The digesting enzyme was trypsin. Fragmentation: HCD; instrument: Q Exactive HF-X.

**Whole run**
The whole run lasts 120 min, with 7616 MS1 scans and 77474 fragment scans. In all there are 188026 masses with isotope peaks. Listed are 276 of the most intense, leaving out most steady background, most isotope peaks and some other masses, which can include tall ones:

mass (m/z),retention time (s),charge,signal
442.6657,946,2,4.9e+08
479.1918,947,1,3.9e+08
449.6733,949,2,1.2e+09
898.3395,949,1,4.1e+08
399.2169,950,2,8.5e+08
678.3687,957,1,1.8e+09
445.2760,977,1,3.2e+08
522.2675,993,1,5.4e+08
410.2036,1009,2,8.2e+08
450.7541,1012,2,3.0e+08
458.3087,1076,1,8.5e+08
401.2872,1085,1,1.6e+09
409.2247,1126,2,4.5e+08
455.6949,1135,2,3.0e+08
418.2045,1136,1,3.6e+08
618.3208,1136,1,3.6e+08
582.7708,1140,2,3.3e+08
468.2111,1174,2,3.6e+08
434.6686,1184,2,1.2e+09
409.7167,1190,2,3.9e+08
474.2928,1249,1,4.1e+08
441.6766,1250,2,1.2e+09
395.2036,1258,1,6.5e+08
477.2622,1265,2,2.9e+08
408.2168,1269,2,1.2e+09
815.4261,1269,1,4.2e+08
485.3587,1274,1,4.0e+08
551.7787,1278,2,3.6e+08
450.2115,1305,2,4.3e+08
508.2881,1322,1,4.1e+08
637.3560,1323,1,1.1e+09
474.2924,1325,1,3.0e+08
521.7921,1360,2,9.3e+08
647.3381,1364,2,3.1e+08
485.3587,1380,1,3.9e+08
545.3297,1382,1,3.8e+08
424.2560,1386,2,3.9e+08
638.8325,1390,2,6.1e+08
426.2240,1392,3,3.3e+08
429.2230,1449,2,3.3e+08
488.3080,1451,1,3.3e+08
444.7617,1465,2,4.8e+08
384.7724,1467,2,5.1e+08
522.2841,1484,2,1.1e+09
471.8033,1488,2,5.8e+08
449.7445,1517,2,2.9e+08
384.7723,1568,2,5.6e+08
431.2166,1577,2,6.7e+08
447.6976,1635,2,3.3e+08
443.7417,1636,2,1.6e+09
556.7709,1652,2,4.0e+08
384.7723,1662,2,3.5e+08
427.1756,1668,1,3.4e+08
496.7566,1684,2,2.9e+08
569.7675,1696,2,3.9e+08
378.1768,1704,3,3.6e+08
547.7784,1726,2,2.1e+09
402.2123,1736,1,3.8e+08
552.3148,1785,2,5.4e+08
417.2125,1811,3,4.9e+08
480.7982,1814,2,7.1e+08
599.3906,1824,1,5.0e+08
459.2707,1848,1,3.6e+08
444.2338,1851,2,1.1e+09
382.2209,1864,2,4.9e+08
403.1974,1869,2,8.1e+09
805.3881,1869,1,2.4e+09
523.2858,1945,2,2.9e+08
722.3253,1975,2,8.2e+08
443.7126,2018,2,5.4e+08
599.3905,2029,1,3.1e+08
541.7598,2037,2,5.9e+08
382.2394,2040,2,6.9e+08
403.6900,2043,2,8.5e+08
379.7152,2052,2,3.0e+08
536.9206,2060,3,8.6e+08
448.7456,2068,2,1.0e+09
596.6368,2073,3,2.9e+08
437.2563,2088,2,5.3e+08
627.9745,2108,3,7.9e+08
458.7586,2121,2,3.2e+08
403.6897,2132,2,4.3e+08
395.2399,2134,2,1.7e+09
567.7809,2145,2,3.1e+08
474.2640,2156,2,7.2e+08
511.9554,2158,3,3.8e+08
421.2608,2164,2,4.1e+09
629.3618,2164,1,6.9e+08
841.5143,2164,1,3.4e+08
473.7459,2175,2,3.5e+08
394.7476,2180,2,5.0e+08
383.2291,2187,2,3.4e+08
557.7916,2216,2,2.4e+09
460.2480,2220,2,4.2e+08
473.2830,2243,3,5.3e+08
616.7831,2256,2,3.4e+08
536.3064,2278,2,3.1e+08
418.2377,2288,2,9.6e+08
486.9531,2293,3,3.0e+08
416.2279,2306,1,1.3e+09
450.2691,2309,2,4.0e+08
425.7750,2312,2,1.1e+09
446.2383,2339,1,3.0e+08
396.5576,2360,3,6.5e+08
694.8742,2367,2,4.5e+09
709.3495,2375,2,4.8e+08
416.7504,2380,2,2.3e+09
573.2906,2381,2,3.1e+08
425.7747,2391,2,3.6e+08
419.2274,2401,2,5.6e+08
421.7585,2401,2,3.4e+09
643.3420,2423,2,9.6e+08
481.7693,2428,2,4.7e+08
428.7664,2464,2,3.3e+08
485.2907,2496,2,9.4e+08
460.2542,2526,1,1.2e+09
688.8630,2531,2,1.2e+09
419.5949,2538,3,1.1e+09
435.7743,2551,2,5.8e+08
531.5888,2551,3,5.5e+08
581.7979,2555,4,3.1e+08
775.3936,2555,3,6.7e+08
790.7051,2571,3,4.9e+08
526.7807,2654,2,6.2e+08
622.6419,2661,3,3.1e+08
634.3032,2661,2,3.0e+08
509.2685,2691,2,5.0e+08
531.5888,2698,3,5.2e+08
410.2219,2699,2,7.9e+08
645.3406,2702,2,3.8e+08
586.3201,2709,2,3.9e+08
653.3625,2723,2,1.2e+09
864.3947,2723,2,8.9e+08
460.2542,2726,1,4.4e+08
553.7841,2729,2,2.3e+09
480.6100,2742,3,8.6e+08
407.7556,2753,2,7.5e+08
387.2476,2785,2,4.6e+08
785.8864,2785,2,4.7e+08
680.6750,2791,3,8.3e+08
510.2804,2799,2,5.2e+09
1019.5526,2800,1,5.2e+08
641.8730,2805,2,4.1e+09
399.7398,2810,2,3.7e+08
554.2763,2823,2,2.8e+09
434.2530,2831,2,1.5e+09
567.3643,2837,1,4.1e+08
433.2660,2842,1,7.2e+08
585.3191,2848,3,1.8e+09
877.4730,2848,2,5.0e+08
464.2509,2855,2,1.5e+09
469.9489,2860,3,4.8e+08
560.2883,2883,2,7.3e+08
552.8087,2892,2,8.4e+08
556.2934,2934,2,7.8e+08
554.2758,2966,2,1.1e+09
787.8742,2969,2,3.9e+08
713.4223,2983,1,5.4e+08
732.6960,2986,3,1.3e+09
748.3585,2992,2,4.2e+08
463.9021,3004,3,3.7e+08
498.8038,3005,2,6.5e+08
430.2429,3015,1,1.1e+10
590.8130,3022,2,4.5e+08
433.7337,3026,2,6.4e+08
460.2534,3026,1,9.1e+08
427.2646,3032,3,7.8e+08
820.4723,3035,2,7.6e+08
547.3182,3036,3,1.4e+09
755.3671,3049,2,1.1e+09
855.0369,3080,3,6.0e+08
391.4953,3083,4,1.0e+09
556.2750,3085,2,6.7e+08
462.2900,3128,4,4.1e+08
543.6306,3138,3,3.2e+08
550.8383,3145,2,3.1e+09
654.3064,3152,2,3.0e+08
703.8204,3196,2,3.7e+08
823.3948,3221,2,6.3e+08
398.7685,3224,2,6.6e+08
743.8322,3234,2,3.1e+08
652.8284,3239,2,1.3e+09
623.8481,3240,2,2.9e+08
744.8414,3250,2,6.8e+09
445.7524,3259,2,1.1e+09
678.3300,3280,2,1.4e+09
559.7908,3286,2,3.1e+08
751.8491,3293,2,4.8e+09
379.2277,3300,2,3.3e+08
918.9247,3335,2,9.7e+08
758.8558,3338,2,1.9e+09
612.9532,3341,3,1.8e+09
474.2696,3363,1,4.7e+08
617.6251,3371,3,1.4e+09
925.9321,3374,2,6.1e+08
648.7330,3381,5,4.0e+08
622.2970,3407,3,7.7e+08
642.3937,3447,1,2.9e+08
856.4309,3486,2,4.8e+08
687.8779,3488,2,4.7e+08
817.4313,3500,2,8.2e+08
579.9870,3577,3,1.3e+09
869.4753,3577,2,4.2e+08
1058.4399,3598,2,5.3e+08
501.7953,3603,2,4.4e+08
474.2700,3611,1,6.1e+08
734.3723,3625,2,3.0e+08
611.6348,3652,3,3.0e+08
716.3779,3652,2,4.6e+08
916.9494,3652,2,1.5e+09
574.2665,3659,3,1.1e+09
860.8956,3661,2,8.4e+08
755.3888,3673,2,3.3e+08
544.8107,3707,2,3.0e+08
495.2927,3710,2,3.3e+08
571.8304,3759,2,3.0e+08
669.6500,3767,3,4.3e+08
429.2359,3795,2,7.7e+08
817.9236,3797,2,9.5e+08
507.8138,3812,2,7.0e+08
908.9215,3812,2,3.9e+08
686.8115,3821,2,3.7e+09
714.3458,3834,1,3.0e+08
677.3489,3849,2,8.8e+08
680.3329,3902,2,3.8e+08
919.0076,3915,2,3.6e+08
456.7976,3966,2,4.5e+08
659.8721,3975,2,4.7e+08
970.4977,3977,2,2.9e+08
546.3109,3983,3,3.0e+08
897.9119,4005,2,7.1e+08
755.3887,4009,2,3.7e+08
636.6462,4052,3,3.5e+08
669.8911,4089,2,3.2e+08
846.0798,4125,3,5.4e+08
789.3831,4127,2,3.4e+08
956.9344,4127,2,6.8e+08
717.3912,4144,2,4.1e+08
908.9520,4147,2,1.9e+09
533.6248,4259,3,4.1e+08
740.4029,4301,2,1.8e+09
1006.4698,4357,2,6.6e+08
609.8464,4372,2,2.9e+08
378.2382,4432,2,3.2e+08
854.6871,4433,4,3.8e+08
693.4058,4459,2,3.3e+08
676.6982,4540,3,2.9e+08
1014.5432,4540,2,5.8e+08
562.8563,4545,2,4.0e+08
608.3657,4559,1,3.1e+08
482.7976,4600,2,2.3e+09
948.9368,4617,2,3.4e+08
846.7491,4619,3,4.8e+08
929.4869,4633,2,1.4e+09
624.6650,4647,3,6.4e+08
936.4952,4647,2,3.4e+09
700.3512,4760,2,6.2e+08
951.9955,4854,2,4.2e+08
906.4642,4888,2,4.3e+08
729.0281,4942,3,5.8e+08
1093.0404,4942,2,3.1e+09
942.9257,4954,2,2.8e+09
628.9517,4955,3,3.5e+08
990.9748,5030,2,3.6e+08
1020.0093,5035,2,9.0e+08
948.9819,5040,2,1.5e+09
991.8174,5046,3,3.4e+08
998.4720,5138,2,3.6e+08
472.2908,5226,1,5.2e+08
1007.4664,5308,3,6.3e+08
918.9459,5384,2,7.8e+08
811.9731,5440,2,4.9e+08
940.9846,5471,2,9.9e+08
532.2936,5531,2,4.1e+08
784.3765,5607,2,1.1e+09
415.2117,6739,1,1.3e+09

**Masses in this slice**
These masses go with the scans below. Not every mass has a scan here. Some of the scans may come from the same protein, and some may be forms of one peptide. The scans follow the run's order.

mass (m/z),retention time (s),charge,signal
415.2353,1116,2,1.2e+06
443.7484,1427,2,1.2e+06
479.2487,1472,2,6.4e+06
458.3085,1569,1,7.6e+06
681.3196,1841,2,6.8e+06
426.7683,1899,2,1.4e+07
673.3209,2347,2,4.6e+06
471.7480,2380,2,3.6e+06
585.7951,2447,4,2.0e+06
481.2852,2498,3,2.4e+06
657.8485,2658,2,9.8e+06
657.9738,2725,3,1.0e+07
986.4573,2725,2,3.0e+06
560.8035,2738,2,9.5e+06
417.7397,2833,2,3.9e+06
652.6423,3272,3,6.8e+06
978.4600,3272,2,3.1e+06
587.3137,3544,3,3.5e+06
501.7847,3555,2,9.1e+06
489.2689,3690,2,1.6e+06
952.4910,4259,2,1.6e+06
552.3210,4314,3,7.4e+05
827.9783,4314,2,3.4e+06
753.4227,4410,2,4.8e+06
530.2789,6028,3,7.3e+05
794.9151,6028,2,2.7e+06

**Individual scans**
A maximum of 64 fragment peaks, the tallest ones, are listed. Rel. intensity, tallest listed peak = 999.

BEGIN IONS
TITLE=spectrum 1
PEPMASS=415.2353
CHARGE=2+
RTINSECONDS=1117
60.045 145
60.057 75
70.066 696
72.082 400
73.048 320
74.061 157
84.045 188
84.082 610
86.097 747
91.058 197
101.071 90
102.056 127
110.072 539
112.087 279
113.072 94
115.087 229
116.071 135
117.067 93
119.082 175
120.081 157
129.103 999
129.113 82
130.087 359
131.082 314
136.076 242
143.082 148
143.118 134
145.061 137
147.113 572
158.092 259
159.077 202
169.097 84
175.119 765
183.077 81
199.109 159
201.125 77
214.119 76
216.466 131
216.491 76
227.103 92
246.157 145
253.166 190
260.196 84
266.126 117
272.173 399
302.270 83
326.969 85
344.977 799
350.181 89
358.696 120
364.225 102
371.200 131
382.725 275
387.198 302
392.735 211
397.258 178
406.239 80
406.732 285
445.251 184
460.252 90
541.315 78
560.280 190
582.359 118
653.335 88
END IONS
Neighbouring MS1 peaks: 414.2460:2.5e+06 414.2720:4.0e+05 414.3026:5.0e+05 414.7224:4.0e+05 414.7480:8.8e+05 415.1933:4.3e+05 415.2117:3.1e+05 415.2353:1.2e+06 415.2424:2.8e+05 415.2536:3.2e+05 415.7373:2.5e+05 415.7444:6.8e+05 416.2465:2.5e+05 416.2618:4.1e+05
Proposed sequence: LRDAQAR (probable, 85%) or IRDGVGGR (unlikely, 10%)
Different peptides fit this precursor.
Labelled peaks under the best match:
* 175.12 = y1
* 86.10 = imm(L/I)
* 112.09 = imm(R-NH3)
* 158.09 = y1-NH3
* 560.28 = y5
* 253.17 = b2-NH3
* 84.05 = imm(Q-NH3)
* 445.25 = y4
* 246.16 = y2
* 358.70 = y6^2
* 101.07 = imm(Q)
* 350.18 = y6-NH3^2
* 129.11 = imm(R)

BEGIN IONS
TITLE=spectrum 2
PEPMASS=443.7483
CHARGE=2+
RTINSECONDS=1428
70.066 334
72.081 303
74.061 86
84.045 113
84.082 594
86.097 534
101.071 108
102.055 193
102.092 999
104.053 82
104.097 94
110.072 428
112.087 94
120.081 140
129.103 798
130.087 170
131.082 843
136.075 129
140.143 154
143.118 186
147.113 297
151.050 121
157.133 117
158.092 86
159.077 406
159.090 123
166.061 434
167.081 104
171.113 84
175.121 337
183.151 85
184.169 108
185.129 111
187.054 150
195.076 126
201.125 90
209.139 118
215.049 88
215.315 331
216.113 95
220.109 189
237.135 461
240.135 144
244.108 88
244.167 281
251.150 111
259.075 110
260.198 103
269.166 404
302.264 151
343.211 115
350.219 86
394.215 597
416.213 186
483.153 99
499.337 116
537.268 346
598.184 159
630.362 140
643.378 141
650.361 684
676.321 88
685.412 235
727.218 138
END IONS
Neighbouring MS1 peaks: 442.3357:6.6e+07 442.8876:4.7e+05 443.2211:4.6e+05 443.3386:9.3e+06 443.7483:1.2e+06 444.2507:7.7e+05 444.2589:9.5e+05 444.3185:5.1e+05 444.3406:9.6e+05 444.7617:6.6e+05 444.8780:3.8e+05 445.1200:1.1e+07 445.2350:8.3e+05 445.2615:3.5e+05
Proposed sequence: no confident match

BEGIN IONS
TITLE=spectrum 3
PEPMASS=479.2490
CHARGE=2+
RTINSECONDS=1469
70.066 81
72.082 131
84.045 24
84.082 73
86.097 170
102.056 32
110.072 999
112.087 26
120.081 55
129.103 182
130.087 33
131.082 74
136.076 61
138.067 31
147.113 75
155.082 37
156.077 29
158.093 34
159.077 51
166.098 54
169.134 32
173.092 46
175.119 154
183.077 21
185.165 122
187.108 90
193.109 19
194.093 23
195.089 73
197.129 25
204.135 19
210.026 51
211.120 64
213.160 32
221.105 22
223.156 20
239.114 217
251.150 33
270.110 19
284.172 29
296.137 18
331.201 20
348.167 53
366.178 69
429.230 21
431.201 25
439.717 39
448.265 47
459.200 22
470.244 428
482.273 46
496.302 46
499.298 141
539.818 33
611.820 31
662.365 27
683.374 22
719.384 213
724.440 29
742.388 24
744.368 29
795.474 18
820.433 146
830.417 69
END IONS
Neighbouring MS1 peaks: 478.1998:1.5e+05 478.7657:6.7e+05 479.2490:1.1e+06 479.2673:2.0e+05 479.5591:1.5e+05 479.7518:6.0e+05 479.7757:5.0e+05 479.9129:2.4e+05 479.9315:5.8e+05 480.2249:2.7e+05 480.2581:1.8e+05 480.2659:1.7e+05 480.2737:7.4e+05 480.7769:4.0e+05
Proposed sequence: HTGYPGGLR (confident, 99%)
Labelled peaks:
* 110.07 = imm(H)
* 470.24 = precursor-H2O^2
* 239.11 = b2
* 719.38 = y7
* 86.10 = imm(L/I)
* 175.12 = y1
* 820.43 = y8
* 499.30 = y5
* 70.07 = imm(P)
* 131.08 = internal-TG-CO
* 211.12 = a2
* 136.08 = imm(Y)
* 159.08 = internal-TG
* 482.27 = y5-NH3
* 155.08 = internal-PG
* 158.09 = y1-NH3
* 662.37 = y6
* 112.09 = imm(R-NH3)
* 459.20 = b4
* 221.11 = b2-H2O
* 296.14 = b3

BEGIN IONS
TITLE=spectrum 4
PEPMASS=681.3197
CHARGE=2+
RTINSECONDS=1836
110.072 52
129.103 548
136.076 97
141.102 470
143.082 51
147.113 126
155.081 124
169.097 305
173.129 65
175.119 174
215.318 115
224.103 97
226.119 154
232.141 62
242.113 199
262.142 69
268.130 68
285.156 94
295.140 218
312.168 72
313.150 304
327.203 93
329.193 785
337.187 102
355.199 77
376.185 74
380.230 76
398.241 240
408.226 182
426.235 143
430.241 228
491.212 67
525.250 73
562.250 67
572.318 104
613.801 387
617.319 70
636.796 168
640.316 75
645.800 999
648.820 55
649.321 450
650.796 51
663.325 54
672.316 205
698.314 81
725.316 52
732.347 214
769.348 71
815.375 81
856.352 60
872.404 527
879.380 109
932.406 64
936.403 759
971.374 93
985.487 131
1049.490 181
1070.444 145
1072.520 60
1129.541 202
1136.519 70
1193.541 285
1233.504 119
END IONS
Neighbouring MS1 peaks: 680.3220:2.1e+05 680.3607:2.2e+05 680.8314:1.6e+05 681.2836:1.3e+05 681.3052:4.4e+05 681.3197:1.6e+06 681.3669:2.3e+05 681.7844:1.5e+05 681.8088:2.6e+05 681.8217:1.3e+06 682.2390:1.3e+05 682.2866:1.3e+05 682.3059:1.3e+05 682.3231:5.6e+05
Proposed sequence: APGSIGM[Oxidation]C[Propionamide]QTPGR (likely, 75%)
Labelled peaks:
* 645.80 = y12^2
* 329.19 = y3
* 936.40 = y8
* 872.40 = y8-CH4SO
* 141.10 = a2
* 649.32 = precursor-CH4SO^2
* 613.80 = y12-CH4SO^2
* 169.10 = b2
* 313.15 = b4
* 1193.54 = y11
* 398.24 = a5
* 430.24 = y4
* 295.14 = b4-H2O
* 732.35 = y6
* 672.32 = precursor-H2O^2
* 1129.54 = y11-CH4SO
* 242.11 = internal-PGS
* 408.23 = b5-H2O
* 1049.49 = y9
* 175.12 = y1
* 636.80 = y12-H2O^2
* 226.12 = b3
* 426.24 = b5
* 985.49 = y9-CH4SO
* 155.08 = internal-PG
* 879.38 = y7
* 224.10 = internal-PGS-H2O
* 285.16 = a4
* 355.20 = internal-PGSI
* 525.25 = y9^2
* 312.17 = y3-NH3
* 1136.52 = y10
* 932.41 = b9
* 232.14 = y2
* 1072.52 = y10-CH4SO

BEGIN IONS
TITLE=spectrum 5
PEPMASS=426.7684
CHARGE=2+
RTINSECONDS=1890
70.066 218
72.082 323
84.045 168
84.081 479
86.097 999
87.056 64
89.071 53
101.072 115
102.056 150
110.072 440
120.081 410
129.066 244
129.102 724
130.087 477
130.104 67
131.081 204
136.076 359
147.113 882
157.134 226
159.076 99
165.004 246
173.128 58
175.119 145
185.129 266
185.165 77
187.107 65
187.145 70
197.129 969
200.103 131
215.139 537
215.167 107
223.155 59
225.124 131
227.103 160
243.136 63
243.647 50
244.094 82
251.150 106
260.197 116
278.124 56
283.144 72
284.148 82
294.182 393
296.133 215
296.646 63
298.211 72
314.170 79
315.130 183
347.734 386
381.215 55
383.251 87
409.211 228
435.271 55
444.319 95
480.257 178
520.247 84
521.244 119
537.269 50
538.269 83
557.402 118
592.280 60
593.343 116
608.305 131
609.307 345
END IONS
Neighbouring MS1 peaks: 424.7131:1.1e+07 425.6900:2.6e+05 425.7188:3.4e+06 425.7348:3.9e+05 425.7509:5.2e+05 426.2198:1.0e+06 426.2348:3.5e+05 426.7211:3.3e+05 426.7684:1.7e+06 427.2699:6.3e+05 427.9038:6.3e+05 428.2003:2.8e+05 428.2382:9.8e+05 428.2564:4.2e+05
Proposed sequence: SAHIALLK (confident, 99%)
Labelled peaks:
* 86.10 = imm(L/I)
* 147.11 = y1
* 129.10 = y1-H2O
* 84.08 = imm(K-NH3)
* 130.09 = y1-NH3
* 110.07 = imm(H)
* 347.73 = y6^2
* 296.13 = b3
* 131.08 = a2
* 480.26 = b5
* 557.40 = y5
* 593.34 = b6
* 260.20 = y2
* 159.08 = b2
* 444.32 = y4
* 383.25 = y7^2
* 298.21 = internal-IAL
* 130.10 = y1-H2O isotope
* 278.12 = b3-H2O
* 435.27 = internal-HIAL

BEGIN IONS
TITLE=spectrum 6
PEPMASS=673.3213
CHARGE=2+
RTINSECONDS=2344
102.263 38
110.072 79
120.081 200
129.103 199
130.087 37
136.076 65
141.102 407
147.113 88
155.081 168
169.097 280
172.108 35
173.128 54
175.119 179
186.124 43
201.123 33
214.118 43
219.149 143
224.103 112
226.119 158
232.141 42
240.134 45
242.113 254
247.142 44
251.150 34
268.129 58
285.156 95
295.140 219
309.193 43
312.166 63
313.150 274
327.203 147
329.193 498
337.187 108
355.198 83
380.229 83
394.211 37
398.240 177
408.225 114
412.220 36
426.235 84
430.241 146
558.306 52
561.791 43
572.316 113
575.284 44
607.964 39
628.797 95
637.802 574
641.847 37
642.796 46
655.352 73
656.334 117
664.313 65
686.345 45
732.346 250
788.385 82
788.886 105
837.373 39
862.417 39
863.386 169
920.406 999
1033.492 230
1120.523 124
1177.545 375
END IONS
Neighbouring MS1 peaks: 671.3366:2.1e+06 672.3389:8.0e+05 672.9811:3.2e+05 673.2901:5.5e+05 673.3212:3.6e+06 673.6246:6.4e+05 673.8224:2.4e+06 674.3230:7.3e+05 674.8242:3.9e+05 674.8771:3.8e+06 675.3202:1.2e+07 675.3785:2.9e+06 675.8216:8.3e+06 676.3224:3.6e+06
Proposed sequence: APGSIGMC[Propionamide]QTPGR (likely, 75%)
Labelled peaks:
* 920.41 = y8
* 637.80 = y12^2
* 329.19 = y3
* 141.10 = a2
* 1177.55 = y11
* 169.10 = b2
* 313.15 = b4
* 242.11 = internal-PGS
* 732.35 = y6
* 1033.49 = y9
* 295.14 = b4-H2O
* 175.12 = y1
* 398.24 = a5
* 863.39 = y7
* 155.08 = internal-PG
* 226.12 = b3
* 430.24 = y4
* 1120.52 = y10
* 408.23 = b5-H2O
* 224.10 = internal-PGS-H2O
* 285.16 = a4
* 628.80 = y12-H2O^2
* 426.24 = b5
* 355.20 = internal-PGSI
* 664.31 = precursor-H2O^2
* 312.17 = y3-NH3
* 173.13 = internal-SI-CO
* 232.14 = y2
* 412.22 = internal-PGSIG
* 201.12 = internal-SI

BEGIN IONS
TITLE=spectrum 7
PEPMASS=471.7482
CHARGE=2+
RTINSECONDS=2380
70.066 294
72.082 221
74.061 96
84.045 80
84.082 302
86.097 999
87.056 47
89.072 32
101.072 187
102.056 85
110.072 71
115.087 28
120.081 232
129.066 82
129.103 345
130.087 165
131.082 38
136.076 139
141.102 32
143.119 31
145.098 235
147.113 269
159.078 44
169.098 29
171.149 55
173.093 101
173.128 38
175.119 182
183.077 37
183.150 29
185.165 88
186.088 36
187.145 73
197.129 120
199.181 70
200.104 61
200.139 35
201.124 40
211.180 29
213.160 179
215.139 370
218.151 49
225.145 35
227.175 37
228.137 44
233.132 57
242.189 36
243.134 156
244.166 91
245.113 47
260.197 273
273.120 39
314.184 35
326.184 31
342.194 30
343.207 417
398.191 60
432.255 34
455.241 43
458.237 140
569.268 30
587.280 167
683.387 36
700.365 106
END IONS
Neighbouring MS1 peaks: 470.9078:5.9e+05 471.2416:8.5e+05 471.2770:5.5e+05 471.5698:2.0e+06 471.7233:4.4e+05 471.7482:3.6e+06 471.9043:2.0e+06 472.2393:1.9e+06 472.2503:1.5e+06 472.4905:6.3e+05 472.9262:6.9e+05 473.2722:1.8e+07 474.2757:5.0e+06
Proposed sequence: ELLEDPAR (likely, 80%)
Labelled peaks:
* 86.10 = imm(L/I)
* 343.21 = y3
* 215.14 = a2
* 70.07 = imm(P)
* 175.12 = y1
* 587.28 = y5
* 243.13 = b2
* 458.24 = y4
* 700.37 = y6
* 102.06 = a1
* 84.05 = imm(E-H2O)
* 326.18 = y3-NH3
* 569.27 = y5-H2O

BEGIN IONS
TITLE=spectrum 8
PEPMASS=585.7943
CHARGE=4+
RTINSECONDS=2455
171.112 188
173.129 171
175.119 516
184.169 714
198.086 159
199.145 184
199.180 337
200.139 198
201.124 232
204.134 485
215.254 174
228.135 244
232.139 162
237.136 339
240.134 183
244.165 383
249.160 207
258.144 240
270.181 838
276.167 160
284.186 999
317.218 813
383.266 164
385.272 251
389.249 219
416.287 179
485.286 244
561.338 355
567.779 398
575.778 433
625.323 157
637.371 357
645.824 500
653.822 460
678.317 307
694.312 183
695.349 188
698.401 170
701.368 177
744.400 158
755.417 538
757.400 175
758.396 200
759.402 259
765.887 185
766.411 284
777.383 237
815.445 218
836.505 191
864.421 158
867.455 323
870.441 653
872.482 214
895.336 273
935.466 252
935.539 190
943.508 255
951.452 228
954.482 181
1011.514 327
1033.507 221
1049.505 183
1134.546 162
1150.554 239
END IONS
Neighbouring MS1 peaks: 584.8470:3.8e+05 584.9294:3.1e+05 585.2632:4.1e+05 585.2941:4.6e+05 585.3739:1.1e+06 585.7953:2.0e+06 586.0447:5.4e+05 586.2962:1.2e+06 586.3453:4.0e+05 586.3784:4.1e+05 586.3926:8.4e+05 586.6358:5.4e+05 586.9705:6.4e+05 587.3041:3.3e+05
Proposed sequence: none found

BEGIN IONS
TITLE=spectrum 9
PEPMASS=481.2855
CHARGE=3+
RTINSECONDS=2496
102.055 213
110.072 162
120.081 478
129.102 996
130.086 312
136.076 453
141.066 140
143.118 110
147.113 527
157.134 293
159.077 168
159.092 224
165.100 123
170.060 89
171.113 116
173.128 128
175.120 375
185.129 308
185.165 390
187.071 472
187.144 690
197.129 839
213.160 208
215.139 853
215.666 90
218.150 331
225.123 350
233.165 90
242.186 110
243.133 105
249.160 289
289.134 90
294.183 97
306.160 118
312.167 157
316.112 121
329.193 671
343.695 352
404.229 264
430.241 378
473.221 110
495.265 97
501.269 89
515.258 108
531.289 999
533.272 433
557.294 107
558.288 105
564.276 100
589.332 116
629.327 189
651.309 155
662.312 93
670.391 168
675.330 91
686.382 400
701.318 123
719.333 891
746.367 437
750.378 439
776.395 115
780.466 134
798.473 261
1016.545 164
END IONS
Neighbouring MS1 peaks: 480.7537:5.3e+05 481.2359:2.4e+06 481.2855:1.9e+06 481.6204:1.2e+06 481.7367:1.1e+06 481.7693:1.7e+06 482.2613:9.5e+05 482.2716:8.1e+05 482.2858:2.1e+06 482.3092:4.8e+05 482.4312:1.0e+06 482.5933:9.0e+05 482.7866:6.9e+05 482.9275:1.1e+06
Proposed sequence: LALKPTSSITTPGR (confident, 99%)
Labelled peaks:
* 531.29 = y5
* 329.19 = y3
* 430.24 = y4
* 175.12 = y1
* 185.13 = b2
* 157.13 = a2
* 798.47 = b8
* 1016.55 = y10
* 312.17 = y3-NH3
* 780.47 = b8-H2O
* 165.10 = y3^2

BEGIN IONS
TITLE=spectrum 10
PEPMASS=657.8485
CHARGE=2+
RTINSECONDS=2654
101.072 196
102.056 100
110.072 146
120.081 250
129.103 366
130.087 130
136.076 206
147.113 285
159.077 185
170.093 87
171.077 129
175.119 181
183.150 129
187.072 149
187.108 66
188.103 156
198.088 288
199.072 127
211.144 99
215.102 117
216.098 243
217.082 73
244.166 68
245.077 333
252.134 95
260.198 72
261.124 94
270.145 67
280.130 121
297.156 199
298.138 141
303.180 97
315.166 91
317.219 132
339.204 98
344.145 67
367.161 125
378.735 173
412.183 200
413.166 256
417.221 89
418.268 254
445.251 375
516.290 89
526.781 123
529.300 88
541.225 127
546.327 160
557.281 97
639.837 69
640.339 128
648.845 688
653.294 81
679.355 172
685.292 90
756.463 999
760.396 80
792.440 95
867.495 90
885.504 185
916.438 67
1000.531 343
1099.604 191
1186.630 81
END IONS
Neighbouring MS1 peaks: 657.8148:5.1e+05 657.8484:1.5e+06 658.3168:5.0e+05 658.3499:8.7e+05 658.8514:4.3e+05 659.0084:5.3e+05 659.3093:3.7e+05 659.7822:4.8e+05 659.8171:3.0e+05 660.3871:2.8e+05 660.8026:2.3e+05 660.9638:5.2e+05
Proposed sequence: QSVDEPIQTGLK (confident, 99%)
Labelled peaks:
* 756.46 = y7
* 648.85 = precursor-H2O^2
* 129.10 = y1-H2O
* 1000.53 = y9
* 245.08 = internal-DE
* 198.09 = b2-H2O
* 147.11 = y1
* 413.17 = b4-NH3
* 418.27 = y4
* 216.10 = b2
* 412.18 = b4-H2O
* 297.16 = b3-H2O
* 101.07 = a1
* 1099.60 = y10
* 885.50 = y8
* 159.08 = internal-TG
* 378.74 = y7^2
* 546.33 = y5
* 188.10 = a2
* 298.14 = b3-NH3
* 317.22 = y3
* 130.09 = y1-NH3
* 183.15 = internal-PI-CO
* 199.07 = b2-NH3
* 541.23 = b5-H2O
* 215.10 = internal-VD
* 102.06 = imm(E)
* 211.14 = internal-PI
* 339.20 = internal-PIQ
* 315.17 = b3
* 867.50 = y8-H2O
* 529.30 = y5-NH3
* 1186.63 = y11
* 217.08 = internal-DE-CO
* 260.20 = y2
* 344.15 = internal-VDE
* 187.11 = internal-SV

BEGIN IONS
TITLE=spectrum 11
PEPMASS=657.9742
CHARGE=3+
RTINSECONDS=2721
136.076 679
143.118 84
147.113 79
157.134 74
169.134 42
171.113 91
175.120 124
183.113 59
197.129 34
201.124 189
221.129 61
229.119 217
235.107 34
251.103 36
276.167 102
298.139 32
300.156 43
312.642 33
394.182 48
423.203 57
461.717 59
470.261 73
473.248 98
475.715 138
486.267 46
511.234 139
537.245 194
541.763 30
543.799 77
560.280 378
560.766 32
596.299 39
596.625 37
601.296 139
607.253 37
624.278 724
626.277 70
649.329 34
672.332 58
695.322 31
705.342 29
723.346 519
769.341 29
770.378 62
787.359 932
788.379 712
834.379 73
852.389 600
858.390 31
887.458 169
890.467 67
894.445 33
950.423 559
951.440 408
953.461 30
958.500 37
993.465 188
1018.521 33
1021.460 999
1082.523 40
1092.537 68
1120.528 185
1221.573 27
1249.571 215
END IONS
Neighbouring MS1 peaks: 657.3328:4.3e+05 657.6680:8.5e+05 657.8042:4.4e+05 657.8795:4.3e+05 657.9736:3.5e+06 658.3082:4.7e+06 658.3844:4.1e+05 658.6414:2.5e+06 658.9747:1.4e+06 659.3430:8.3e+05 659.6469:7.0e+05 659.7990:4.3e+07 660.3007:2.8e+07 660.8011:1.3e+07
Proposed sequence: SRIEDADYAVEVSNM[Oxidation]TR (confident, 99%)
Labelled peaks:
* 1021.46 = b9
* 787.36 = b7
* 624.28 = y5
* 136.08 = imm(Y)
* 852.39 = y7
* 950.42 = b8
* 723.35 = y6
* 560.28 = y5-CH4SO
* 229.12 = internal-VE
* 1249.57 = b11
* 537.25 = y4
* 201.12 = internal-VE-CO
* 993.47 = a9
* 1120.53 = b10
* 887.46 = y8-CH4SO
* 601.30 = b5
* 511.23 = b9^2
* 475.72 = b8^2
* 175.12 = y1
* 276.17 = y2
* 473.25 = y4-CH4SO
* 171.11 = internal-AV
* 143.12 = internal-AV-CO
* 834.38 = y7-H2O
* 1092.54 = a10
* 672.33 = b6
* 423.20 = y3
* 394.18 = b7^2
* 486.27 = b4
* 300.16 = internal-AVE
* 958.50 = y9-CH4SO
* 607.25 = y5-NH3
* 235.11 = internal-YA
* 312.64 = y5^2
* 560.77 = b10^2
* 705.34 = y6-H2O
* 769.34 = b7-H2O
* 1221.57 = a11

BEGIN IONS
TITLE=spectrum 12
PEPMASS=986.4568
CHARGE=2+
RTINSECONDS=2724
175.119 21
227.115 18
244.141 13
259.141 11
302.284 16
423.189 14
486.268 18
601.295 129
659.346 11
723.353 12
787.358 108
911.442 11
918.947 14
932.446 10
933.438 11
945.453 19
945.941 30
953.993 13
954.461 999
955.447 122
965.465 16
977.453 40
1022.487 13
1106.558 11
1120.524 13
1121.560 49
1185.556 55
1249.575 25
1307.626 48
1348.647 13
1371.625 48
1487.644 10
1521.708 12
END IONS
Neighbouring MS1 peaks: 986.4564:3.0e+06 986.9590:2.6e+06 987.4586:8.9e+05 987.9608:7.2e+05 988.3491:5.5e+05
The same neutral mass as scan 11, at another charge and at about the same time. Shared peaks include that scan's b4, b5, b7, b10, b11, y1 and y6.
Proposed sequence: SRIEDADYAVEVSNM[Oxidation]TR (confident, 99%)
Labelled peaks:
* 954.46 = precursor-CH4SO^2
* 601.30 = b5
* 787.36 = b7
* 1185.56 = y10
* 1121.56 = y10-CH4SO
* 1307.63 = y12-CH4SO
* 1371.63 = y12
* 977.45 = precursor-H2O^2
* 1249.58 = b11
* 175.12 = y1
* 227.12 = b2-NH3
* 486.27 = b4
* 1022.49 = y9
* 244.14 = b2
* 1120.52 = b10
* 1348.65 = b12
* 723.35 = y6
* 659.35 = y6-CH4SO
* 933.44 = y8-H2O
* 259.14 = y2-NH3

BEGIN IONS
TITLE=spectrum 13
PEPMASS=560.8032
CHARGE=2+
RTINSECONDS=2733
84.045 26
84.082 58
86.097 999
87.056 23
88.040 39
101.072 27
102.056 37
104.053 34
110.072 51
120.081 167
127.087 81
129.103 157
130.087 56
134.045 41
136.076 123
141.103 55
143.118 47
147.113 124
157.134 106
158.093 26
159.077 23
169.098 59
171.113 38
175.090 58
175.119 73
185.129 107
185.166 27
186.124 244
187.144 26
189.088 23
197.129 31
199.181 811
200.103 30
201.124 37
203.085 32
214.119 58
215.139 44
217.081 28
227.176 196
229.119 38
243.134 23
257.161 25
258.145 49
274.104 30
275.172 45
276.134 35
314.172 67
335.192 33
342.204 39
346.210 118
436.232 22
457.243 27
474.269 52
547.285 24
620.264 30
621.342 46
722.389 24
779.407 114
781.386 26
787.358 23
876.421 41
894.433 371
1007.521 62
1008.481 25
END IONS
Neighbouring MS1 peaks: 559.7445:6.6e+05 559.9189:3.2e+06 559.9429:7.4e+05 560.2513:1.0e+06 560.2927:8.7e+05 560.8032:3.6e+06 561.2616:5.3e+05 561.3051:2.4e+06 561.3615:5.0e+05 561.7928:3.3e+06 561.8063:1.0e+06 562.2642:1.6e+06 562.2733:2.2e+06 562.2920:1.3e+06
Proposed sequence: LLDGTFQAQK (confident, 99%)
Labelled peaks:
* 86.10 = imm(L/I)
* 199.18 = a2
* 894.43 = y8
* 227.18 = b2
* 120.08 = imm(F)
* 129.10 = y1-H2O
* 147.11 = y1
* 346.21 = y3
* 779.41 = y7
* 1007.52 = y9
* 84.08 = imm(K-NH3)
* 130.09 = y1-NH3
* 474.27 = y4
* 258.15 = y2-NH3
* 621.34 = y5
* 275.17 = y2
* 876.42 = y8-H2O
* 88.04 = imm(D)
* 342.20 = b3
* 229.12 = internal-LD
* 201.12 = internal-LD-CO
* 276.13 = internal-FQ
* 274.10 = internal-DGT
* 200.10 = internal-QA
* 457.24 = y4-NH3
* 101.07 = imm(Q)
* 84.05 = imm(Q-NH3)
* 257.16 = y2-H2O
* 722.39 = y6
* 159.08 = internal-GT

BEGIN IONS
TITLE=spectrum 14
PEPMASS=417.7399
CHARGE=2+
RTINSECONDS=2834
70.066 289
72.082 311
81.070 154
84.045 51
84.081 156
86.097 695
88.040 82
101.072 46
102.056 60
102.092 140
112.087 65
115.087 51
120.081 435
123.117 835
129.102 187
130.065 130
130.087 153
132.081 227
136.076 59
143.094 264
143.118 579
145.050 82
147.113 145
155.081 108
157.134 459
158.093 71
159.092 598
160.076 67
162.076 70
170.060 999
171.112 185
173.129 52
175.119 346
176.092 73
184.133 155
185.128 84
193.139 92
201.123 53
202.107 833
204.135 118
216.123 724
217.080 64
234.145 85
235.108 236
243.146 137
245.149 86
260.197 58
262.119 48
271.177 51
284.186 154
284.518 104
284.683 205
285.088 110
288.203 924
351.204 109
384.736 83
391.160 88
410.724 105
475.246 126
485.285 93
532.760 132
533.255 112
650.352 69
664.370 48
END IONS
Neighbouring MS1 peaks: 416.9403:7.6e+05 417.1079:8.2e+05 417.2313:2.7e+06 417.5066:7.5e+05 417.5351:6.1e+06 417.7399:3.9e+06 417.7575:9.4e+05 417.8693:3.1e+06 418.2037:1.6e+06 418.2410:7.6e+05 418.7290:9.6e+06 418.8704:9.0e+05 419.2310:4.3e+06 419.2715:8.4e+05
Proposed sequence: AVEALFGK (possible, 40%)
Labelled peaks:
* 86.10 = imm(L/I)
* 143.12 = a2
* 120.08 = imm(F)
* 72.08 = imm(V)
* 129.10 = y1-H2O
* 171.11 = b2
* 84.08 = imm(K-NH3)
* 130.09 = y1-NH3
* 147.11 = y1
* 204.14 = y2
* 351.20 = y3
* 102.06 = imm(E)
* 84.05 = imm(E-H2O)
* 664.37 = y6

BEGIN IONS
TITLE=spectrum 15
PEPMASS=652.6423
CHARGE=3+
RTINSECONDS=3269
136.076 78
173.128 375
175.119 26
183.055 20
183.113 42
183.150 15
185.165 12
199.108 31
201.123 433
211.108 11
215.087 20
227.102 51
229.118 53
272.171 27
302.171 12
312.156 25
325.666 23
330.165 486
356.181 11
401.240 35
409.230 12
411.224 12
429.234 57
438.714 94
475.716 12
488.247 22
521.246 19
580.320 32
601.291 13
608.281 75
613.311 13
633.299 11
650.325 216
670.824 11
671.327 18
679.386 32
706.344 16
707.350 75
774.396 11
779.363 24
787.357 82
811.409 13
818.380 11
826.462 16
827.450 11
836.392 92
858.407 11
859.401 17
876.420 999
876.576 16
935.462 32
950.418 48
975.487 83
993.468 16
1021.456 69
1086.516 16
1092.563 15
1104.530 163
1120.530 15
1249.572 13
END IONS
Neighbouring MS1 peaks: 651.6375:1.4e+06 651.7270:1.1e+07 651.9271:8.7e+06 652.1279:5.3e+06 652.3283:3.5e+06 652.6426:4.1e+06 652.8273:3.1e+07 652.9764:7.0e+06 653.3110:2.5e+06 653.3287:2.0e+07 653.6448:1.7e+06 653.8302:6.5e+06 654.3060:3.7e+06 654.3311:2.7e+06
Against scan 12, the neutral mass is about 15.99 Da lighter. Recurring here: scan 12's b5, b7, b10, b11 and y1. Shifted by that mass: scan 12's y6 to 707.35.
Proposed sequence: SRIEDADYAVEVSNMTR (confident, 99%)
Labelled peaks:
* 836.39 = y7
* 787.36 = b7
* 136.08 = imm(Y)
* 707.35 = y6
* 608.28 = y5
* 1021.46 = b9
* 950.42 = b8
* 935.46 = y8
* 175.12 = y1
* 521.25 = y4
* 993.47 = a9
* 1120.53 = b10
* 1249.57 = b11
* 601.29 = b5
* 475.72 = b8^2
* 818.38 = y7-H2O
Likely interfering peptide: TVEVPEPSFGSR (2+, m/z 652.83): b2 201.12, b3 330.17, b4 429.23, y6 650.33, y7 779.36, y8 876.42, y9 975.49, y10 1104.53

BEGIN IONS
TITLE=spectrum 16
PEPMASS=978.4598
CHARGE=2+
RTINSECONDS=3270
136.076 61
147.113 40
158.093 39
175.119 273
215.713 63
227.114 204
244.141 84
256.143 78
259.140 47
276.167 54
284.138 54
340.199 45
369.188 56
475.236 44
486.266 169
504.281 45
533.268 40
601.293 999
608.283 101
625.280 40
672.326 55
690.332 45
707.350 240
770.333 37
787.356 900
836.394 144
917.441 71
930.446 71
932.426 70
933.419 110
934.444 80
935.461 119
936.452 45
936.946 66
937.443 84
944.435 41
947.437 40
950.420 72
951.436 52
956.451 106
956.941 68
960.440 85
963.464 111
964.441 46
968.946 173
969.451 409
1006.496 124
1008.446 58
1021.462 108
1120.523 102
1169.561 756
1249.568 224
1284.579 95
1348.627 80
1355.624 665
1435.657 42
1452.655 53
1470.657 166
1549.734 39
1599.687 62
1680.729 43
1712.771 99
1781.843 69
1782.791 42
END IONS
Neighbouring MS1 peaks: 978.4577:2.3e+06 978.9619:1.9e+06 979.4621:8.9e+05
Same neutral mass as scan 15, in a different charge state and at about the same time. The peaks in common include that scan's b9, b10, b11, y1, y5, y6, y7 and y8.
Proposed sequence: SRIEDADYAVEVSNMTR (confident, 99%)
Labelled peaks:
* 601.29 = b5
* 787.36 = b7
* 1169.56 = y10
* 1355.62 = y12
* 969.45 = precursor-H2O^2
* 175.12 = y1
* 707.35 = y6
* 1249.57 = b11
* 227.11 = b2-NH3
* 486.27 = b4
* 1470.66 = y13
* 836.39 = y7
* 1006.50 = y9
* 935.46 = y8
* 1021.46 = b9
* 1120.52 = b10
* 608.28 = y5
* 1712.77 = y15
* 1284.58 = y11
* 244.14 = b2
* 1348.63 = b12
* 950.42 = b8
* 917.44 = y8-H2O
* 1599.69 = y14
* 136.08 = imm(Y)
* 672.33 = b6
* 276.17 = y2
* 1452.66 = y13-H2O
* 259.14 = y2-NH3
* 340.20 = b3-NH3
* 690.33 = y6-NH3
* 1680.73 = b15
* 1435.66 = b13
* 625.28 = b11^2
* 158.09 = y1-NH3
* 770.33 = b7-NH3

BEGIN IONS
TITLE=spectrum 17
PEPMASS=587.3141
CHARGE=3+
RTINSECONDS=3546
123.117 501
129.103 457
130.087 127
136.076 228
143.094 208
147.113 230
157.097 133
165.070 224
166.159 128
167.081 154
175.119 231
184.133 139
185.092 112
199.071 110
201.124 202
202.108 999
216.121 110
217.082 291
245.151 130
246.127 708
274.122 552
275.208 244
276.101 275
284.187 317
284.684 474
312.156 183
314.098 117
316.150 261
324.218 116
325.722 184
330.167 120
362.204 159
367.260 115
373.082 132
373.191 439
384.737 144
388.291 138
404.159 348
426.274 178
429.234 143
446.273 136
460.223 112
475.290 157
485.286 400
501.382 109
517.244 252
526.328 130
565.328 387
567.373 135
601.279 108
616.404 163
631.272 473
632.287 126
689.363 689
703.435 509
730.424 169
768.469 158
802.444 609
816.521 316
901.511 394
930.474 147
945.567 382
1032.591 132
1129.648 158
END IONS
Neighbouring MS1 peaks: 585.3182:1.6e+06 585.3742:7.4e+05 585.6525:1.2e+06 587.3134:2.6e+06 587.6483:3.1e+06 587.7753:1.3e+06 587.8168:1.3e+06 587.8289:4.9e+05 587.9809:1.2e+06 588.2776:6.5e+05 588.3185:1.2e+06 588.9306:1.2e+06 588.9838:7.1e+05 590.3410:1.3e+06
Proposed sequence: M[Oxidation]QQLNPSEISDIIKK (confident, 99%)
Labelled peaks:
* 703.44 = y6
* 129.10 = y1-H2O
* 565.33 = y10^2
* 945.57 = y8
* 404.16 = b3
* 816.52 = y7
* 276.10 = b2
* 316.15 = internal-ISD
* 517.24 = b4
* 275.21 = y2
* 147.11 = y1
* 312.16 = internal-SEI-H2O
* 616.40 = y5
* 1129.65 = y10
* 429.23 = internal-ISDI
* 388.29 = y3
* 1032.59 = y9
* 130.09 = y1-NH3
* 330.17 = internal-SEI
* 501.38 = y4

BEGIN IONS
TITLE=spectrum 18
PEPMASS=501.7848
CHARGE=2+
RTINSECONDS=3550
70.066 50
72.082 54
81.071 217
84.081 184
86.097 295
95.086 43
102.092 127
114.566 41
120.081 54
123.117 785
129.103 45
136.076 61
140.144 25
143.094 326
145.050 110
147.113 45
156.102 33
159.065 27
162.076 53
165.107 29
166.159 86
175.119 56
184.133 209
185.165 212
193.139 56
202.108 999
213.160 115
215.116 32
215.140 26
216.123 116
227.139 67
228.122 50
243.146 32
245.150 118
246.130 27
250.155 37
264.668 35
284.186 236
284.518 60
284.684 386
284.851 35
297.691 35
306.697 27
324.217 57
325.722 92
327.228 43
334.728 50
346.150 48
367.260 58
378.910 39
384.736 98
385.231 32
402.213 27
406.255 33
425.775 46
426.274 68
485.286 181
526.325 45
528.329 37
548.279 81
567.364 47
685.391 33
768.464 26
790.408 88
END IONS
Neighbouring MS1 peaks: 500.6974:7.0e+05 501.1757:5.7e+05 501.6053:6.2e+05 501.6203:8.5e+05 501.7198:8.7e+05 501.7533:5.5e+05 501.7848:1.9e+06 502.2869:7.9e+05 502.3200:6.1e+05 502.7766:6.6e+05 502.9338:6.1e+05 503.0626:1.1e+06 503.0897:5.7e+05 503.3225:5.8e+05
Proposed sequence: IVLEPFER (likely, 80%)
Labelled peaks:
* 86.10 = imm(L/I)
* 185.17 = a2
* 213.16 = b2
* 790.41 = y6
* 548.28 = y4
* 175.12 = y1
* 120.08 = imm(F)
* 72.08 = imm(V)
* 70.07 = imm(P)

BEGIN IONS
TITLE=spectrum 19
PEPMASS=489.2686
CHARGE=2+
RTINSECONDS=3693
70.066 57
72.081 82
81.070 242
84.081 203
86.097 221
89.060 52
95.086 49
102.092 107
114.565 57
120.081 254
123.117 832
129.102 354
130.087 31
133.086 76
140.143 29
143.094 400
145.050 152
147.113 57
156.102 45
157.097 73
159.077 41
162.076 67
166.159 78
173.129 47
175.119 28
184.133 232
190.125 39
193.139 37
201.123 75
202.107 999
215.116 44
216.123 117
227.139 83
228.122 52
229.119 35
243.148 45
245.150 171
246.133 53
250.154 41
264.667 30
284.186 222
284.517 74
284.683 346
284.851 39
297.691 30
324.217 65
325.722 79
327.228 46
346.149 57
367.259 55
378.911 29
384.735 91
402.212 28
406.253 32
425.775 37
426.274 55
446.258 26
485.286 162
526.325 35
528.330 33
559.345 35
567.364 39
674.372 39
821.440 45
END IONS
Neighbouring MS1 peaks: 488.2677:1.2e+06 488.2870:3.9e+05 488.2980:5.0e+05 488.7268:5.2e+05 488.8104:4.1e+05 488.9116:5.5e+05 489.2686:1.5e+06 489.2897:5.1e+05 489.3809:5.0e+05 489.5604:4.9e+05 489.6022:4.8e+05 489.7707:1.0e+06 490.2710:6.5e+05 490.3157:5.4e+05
Proposed sequence: GVFDIEAVK (confident, 99%)
Labelled peaks:
* 129.10 = a2
* 120.08 = imm(F)
* 86.10 = imm(L/I)
* 84.08 = imm(K-NH3)
* 72.08 = imm(V)
* 157.10 = b2
* 147.11 = y1
* 821.44 = y7
* 674.37 = y6
* 559.35 = y5
* 130.09 = y1-NH3
* 446.26 = y4

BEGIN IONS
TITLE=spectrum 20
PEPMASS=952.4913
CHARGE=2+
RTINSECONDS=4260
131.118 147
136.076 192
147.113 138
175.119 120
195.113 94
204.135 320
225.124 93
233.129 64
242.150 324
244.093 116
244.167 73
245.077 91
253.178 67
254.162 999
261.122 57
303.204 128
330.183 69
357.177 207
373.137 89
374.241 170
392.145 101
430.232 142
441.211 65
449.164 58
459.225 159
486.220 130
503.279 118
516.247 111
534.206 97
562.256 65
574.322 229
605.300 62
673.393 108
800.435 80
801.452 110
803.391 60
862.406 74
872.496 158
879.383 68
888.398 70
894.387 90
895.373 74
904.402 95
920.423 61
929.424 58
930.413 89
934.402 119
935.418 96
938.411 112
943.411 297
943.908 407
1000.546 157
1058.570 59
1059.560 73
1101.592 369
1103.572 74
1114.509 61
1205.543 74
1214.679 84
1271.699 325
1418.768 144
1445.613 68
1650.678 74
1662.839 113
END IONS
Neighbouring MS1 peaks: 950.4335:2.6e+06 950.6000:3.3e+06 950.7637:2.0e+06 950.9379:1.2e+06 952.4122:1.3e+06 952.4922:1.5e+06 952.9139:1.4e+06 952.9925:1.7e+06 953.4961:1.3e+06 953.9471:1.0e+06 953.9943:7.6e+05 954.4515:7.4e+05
Proposed sequence: LQDEFGLTQAQVAEAVGK (confident, 99%)
Labelled peaks:
* 1101.59 = y11
* 1271.70 = y13
* 242.15 = b2
* 204.14 = y2
* 574.32 = y6
* 357.18 = b3
* 374.24 = y4
* 1000.55 = y10
* 1418.77 = y14
* 147.11 = y1
* 486.22 = b4
* 303.20 = y3
* 503.28 = y5
* 1662.84 = y16
* 801.45 = y8
* 673.39 = y7
* 392.15 = internal-DEF
* 225.12 = b2-NH3
* 373.14 = internal-QDE
* 1214.68 = y12
* 803.39 = b7

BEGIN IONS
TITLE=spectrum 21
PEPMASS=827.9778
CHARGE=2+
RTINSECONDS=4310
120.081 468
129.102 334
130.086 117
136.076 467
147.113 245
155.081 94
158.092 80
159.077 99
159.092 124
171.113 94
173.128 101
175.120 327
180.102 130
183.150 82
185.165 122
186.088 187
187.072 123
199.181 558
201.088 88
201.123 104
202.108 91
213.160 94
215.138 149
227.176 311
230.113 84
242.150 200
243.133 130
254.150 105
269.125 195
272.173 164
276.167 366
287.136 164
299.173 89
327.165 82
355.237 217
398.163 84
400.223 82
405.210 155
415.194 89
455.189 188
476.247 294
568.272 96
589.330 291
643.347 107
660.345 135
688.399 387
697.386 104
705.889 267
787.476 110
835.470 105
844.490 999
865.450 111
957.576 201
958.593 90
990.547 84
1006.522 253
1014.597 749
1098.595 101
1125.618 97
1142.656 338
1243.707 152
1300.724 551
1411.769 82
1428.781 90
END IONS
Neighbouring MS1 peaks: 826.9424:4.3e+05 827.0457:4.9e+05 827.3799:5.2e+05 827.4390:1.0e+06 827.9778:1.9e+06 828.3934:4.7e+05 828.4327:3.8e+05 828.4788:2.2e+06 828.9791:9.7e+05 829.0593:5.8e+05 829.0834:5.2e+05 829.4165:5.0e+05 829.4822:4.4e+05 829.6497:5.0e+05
Proposed sequence: LLQGTQGIGVVLAETR (confident, 99%)
Labelled peaks:
* 844.49 = y8
* 1014.60 = y10
* 199.18 = a2
* 1300.72 = y13
* 688.40 = y6
* 276.17 = y2
* 1142.66 = y11
* 175.12 = y1
* 227.18 = b2
* 476.25 = y4
* 589.33 = y5
* 705.89 = y14-H2O^2
* 355.24 = b3
* 957.58 = y9
* 242.15 = internal-LQ
* 269.13 = internal-QGT-H2O
* 186.09 = internal-QG
* 287.14 = internal-QGT
* 405.21 = y3
* 1243.71 = y12
* 185.17 = internal-VL-CO
* 787.48 = y7
* 159.08 = internal-GT
* 1125.62 = y11-NH3
* 213.16 = internal-VL
* 171.11 = internal-GI
* 1428.78 = y14
* 299.17 = internal-LQG
* 415.19 = internal-QGTQ
* 201.09 = internal-AE
* 230.11 = internal-TQ
* 400.22 = internal-LQGT
* 1411.77 = y14-NH3
* 158.09 = y1-NH3

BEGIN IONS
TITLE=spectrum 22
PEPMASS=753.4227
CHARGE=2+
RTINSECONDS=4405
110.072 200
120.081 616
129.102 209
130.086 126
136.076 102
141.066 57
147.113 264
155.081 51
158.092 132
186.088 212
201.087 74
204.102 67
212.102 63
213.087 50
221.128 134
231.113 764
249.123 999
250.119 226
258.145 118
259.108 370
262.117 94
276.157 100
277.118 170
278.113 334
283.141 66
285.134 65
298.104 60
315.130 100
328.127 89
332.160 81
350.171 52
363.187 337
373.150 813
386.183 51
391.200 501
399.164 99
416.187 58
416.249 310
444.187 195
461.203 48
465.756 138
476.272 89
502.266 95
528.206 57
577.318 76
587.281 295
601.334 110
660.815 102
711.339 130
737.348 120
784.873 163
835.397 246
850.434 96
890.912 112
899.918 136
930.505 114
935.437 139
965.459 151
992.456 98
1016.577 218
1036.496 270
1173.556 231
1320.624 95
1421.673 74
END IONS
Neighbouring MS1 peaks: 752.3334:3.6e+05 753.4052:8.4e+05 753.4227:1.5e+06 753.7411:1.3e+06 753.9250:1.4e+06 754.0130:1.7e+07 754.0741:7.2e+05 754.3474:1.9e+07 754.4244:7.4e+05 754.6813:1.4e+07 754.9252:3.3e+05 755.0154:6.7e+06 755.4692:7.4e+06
Proposed sequence: NYLVPYGLAVPATK (probable, 90%)
Labelled peaks:
* 391.20 = b3
* 278.11 = b2
* 416.25 = y4
* 147.11 = y1
* 250.12 = a2
* 1016.58 = y10
* 129.10 = y1-H2O
* 130.09 = y1-NH3
* 136.08 = imm(Y)
Likely interfering peptide: EFNAETFTFHADIC[Carbamidomethyl]TLSEK (3+, m/z 754.01): y2 276.16, b2 277.12, y3 363.19, y4 476.27, y5 577.32, y6 737.35, y7 850.43, y8 965.46, y9 1036.50, y10 1173.56, y11 1320.62, y12 1421.67

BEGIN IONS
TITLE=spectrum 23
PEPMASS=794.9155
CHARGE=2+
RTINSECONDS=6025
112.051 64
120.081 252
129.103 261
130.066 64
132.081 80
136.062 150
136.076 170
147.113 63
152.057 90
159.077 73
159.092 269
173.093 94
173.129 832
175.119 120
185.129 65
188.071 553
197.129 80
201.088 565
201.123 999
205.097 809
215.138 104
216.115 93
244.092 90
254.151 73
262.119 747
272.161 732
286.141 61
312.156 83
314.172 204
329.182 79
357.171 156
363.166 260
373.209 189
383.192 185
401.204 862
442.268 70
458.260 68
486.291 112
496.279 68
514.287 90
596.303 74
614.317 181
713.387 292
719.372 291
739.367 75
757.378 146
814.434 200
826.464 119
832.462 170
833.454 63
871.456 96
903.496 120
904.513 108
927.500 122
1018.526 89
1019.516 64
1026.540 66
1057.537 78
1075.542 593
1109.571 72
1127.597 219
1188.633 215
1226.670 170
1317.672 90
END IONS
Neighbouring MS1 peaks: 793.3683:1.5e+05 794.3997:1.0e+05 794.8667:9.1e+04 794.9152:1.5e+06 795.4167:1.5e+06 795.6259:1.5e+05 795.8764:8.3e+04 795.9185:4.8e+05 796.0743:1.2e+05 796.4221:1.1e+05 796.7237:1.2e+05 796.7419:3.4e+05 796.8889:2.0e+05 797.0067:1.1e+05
Proposed sequence: SLAQ[Deamidated]IGDALKEVTGW (confident, 99%)
Labelled peaks:
* 201.12 = b2
* 401.20 = b4
* 173.13 = a2
* 205.10 = y1
* 262.12 = y2
* 272.16 = b3
* 1075.54 = y10
* 201.09 = internal-AQ[Deamidated]
* 719.37 = y6
* 159.09 = imm(W)
* 363.17 = y3
* 1127.60 = b11
* 1188.63 = y11
* 314.17 = internal-LAQ[Deamidated]
* 373.21 = a4
* 383.19 = b4-H2O
* 832.46 = y7
* 1226.67 = b12
* 757.38 = b8
* 903.50 = y8
* 486.29 = a5
* 173.09 = internal-AQ[Deamidated]-CO
* 244.09 = internal-GDA
* 1317.67 = y12
* 514.29 = b5
* 1018.53 = y9
* 1057.54 = y10-H2O
* 739.37 = b8-H2O
* 159.08 = internal-TG
* 254.15 = b3-H2O
* 442.27 = internal-ALKE
* 458.26 = internal-KEVT
* 496.28 = b5-H2O
* 185.13 = internal-LA
* 286.14 = internal-IGD

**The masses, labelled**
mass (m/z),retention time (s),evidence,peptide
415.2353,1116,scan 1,LRDAQAR
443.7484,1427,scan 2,no label
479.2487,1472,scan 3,HTGYPGGLR
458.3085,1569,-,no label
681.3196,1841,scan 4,APGSIGM[Oxidation]C[Propionamide]QTPGR (uncertain)
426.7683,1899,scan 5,SAHIALLK
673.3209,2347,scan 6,APGSIGMC[Propionamide]QTPGR (uncertain)
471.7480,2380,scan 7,ELLEDPAR (uncertain)
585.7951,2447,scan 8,no label
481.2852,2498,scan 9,LALKPTSSITTPGR
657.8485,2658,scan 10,QSVDEPIQTGLK
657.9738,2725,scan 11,SRIEDADYAVEVSNM[Oxidation]TR
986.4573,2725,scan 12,SRIEDADYAVEVSNM[Oxidation]TR
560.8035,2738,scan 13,LLDGTFQAQK
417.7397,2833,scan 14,AVEALFGK (only a guess)
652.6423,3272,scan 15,SRIEDADYAVEVSNMTR
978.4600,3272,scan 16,SRIEDADYAVEVSNMTR
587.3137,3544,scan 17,M[Oxidation]QQLNPSEISDIIKK
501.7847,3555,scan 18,IVLEPFER (uncertain)
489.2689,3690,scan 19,GVFDIEAVK
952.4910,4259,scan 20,LQDEFGLTQAQVAEAVGK
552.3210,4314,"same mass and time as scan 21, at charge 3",LLQGTQGIGVVLAETR
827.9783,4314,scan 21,LLQGTQGIGVVLAETR
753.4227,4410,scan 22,NYLVPYGLAVPATK
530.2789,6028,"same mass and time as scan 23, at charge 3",SLAQ[Deamidated]IGDALKEVTGW
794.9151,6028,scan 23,SLAQ[Deamidated]IGDALKEVTGW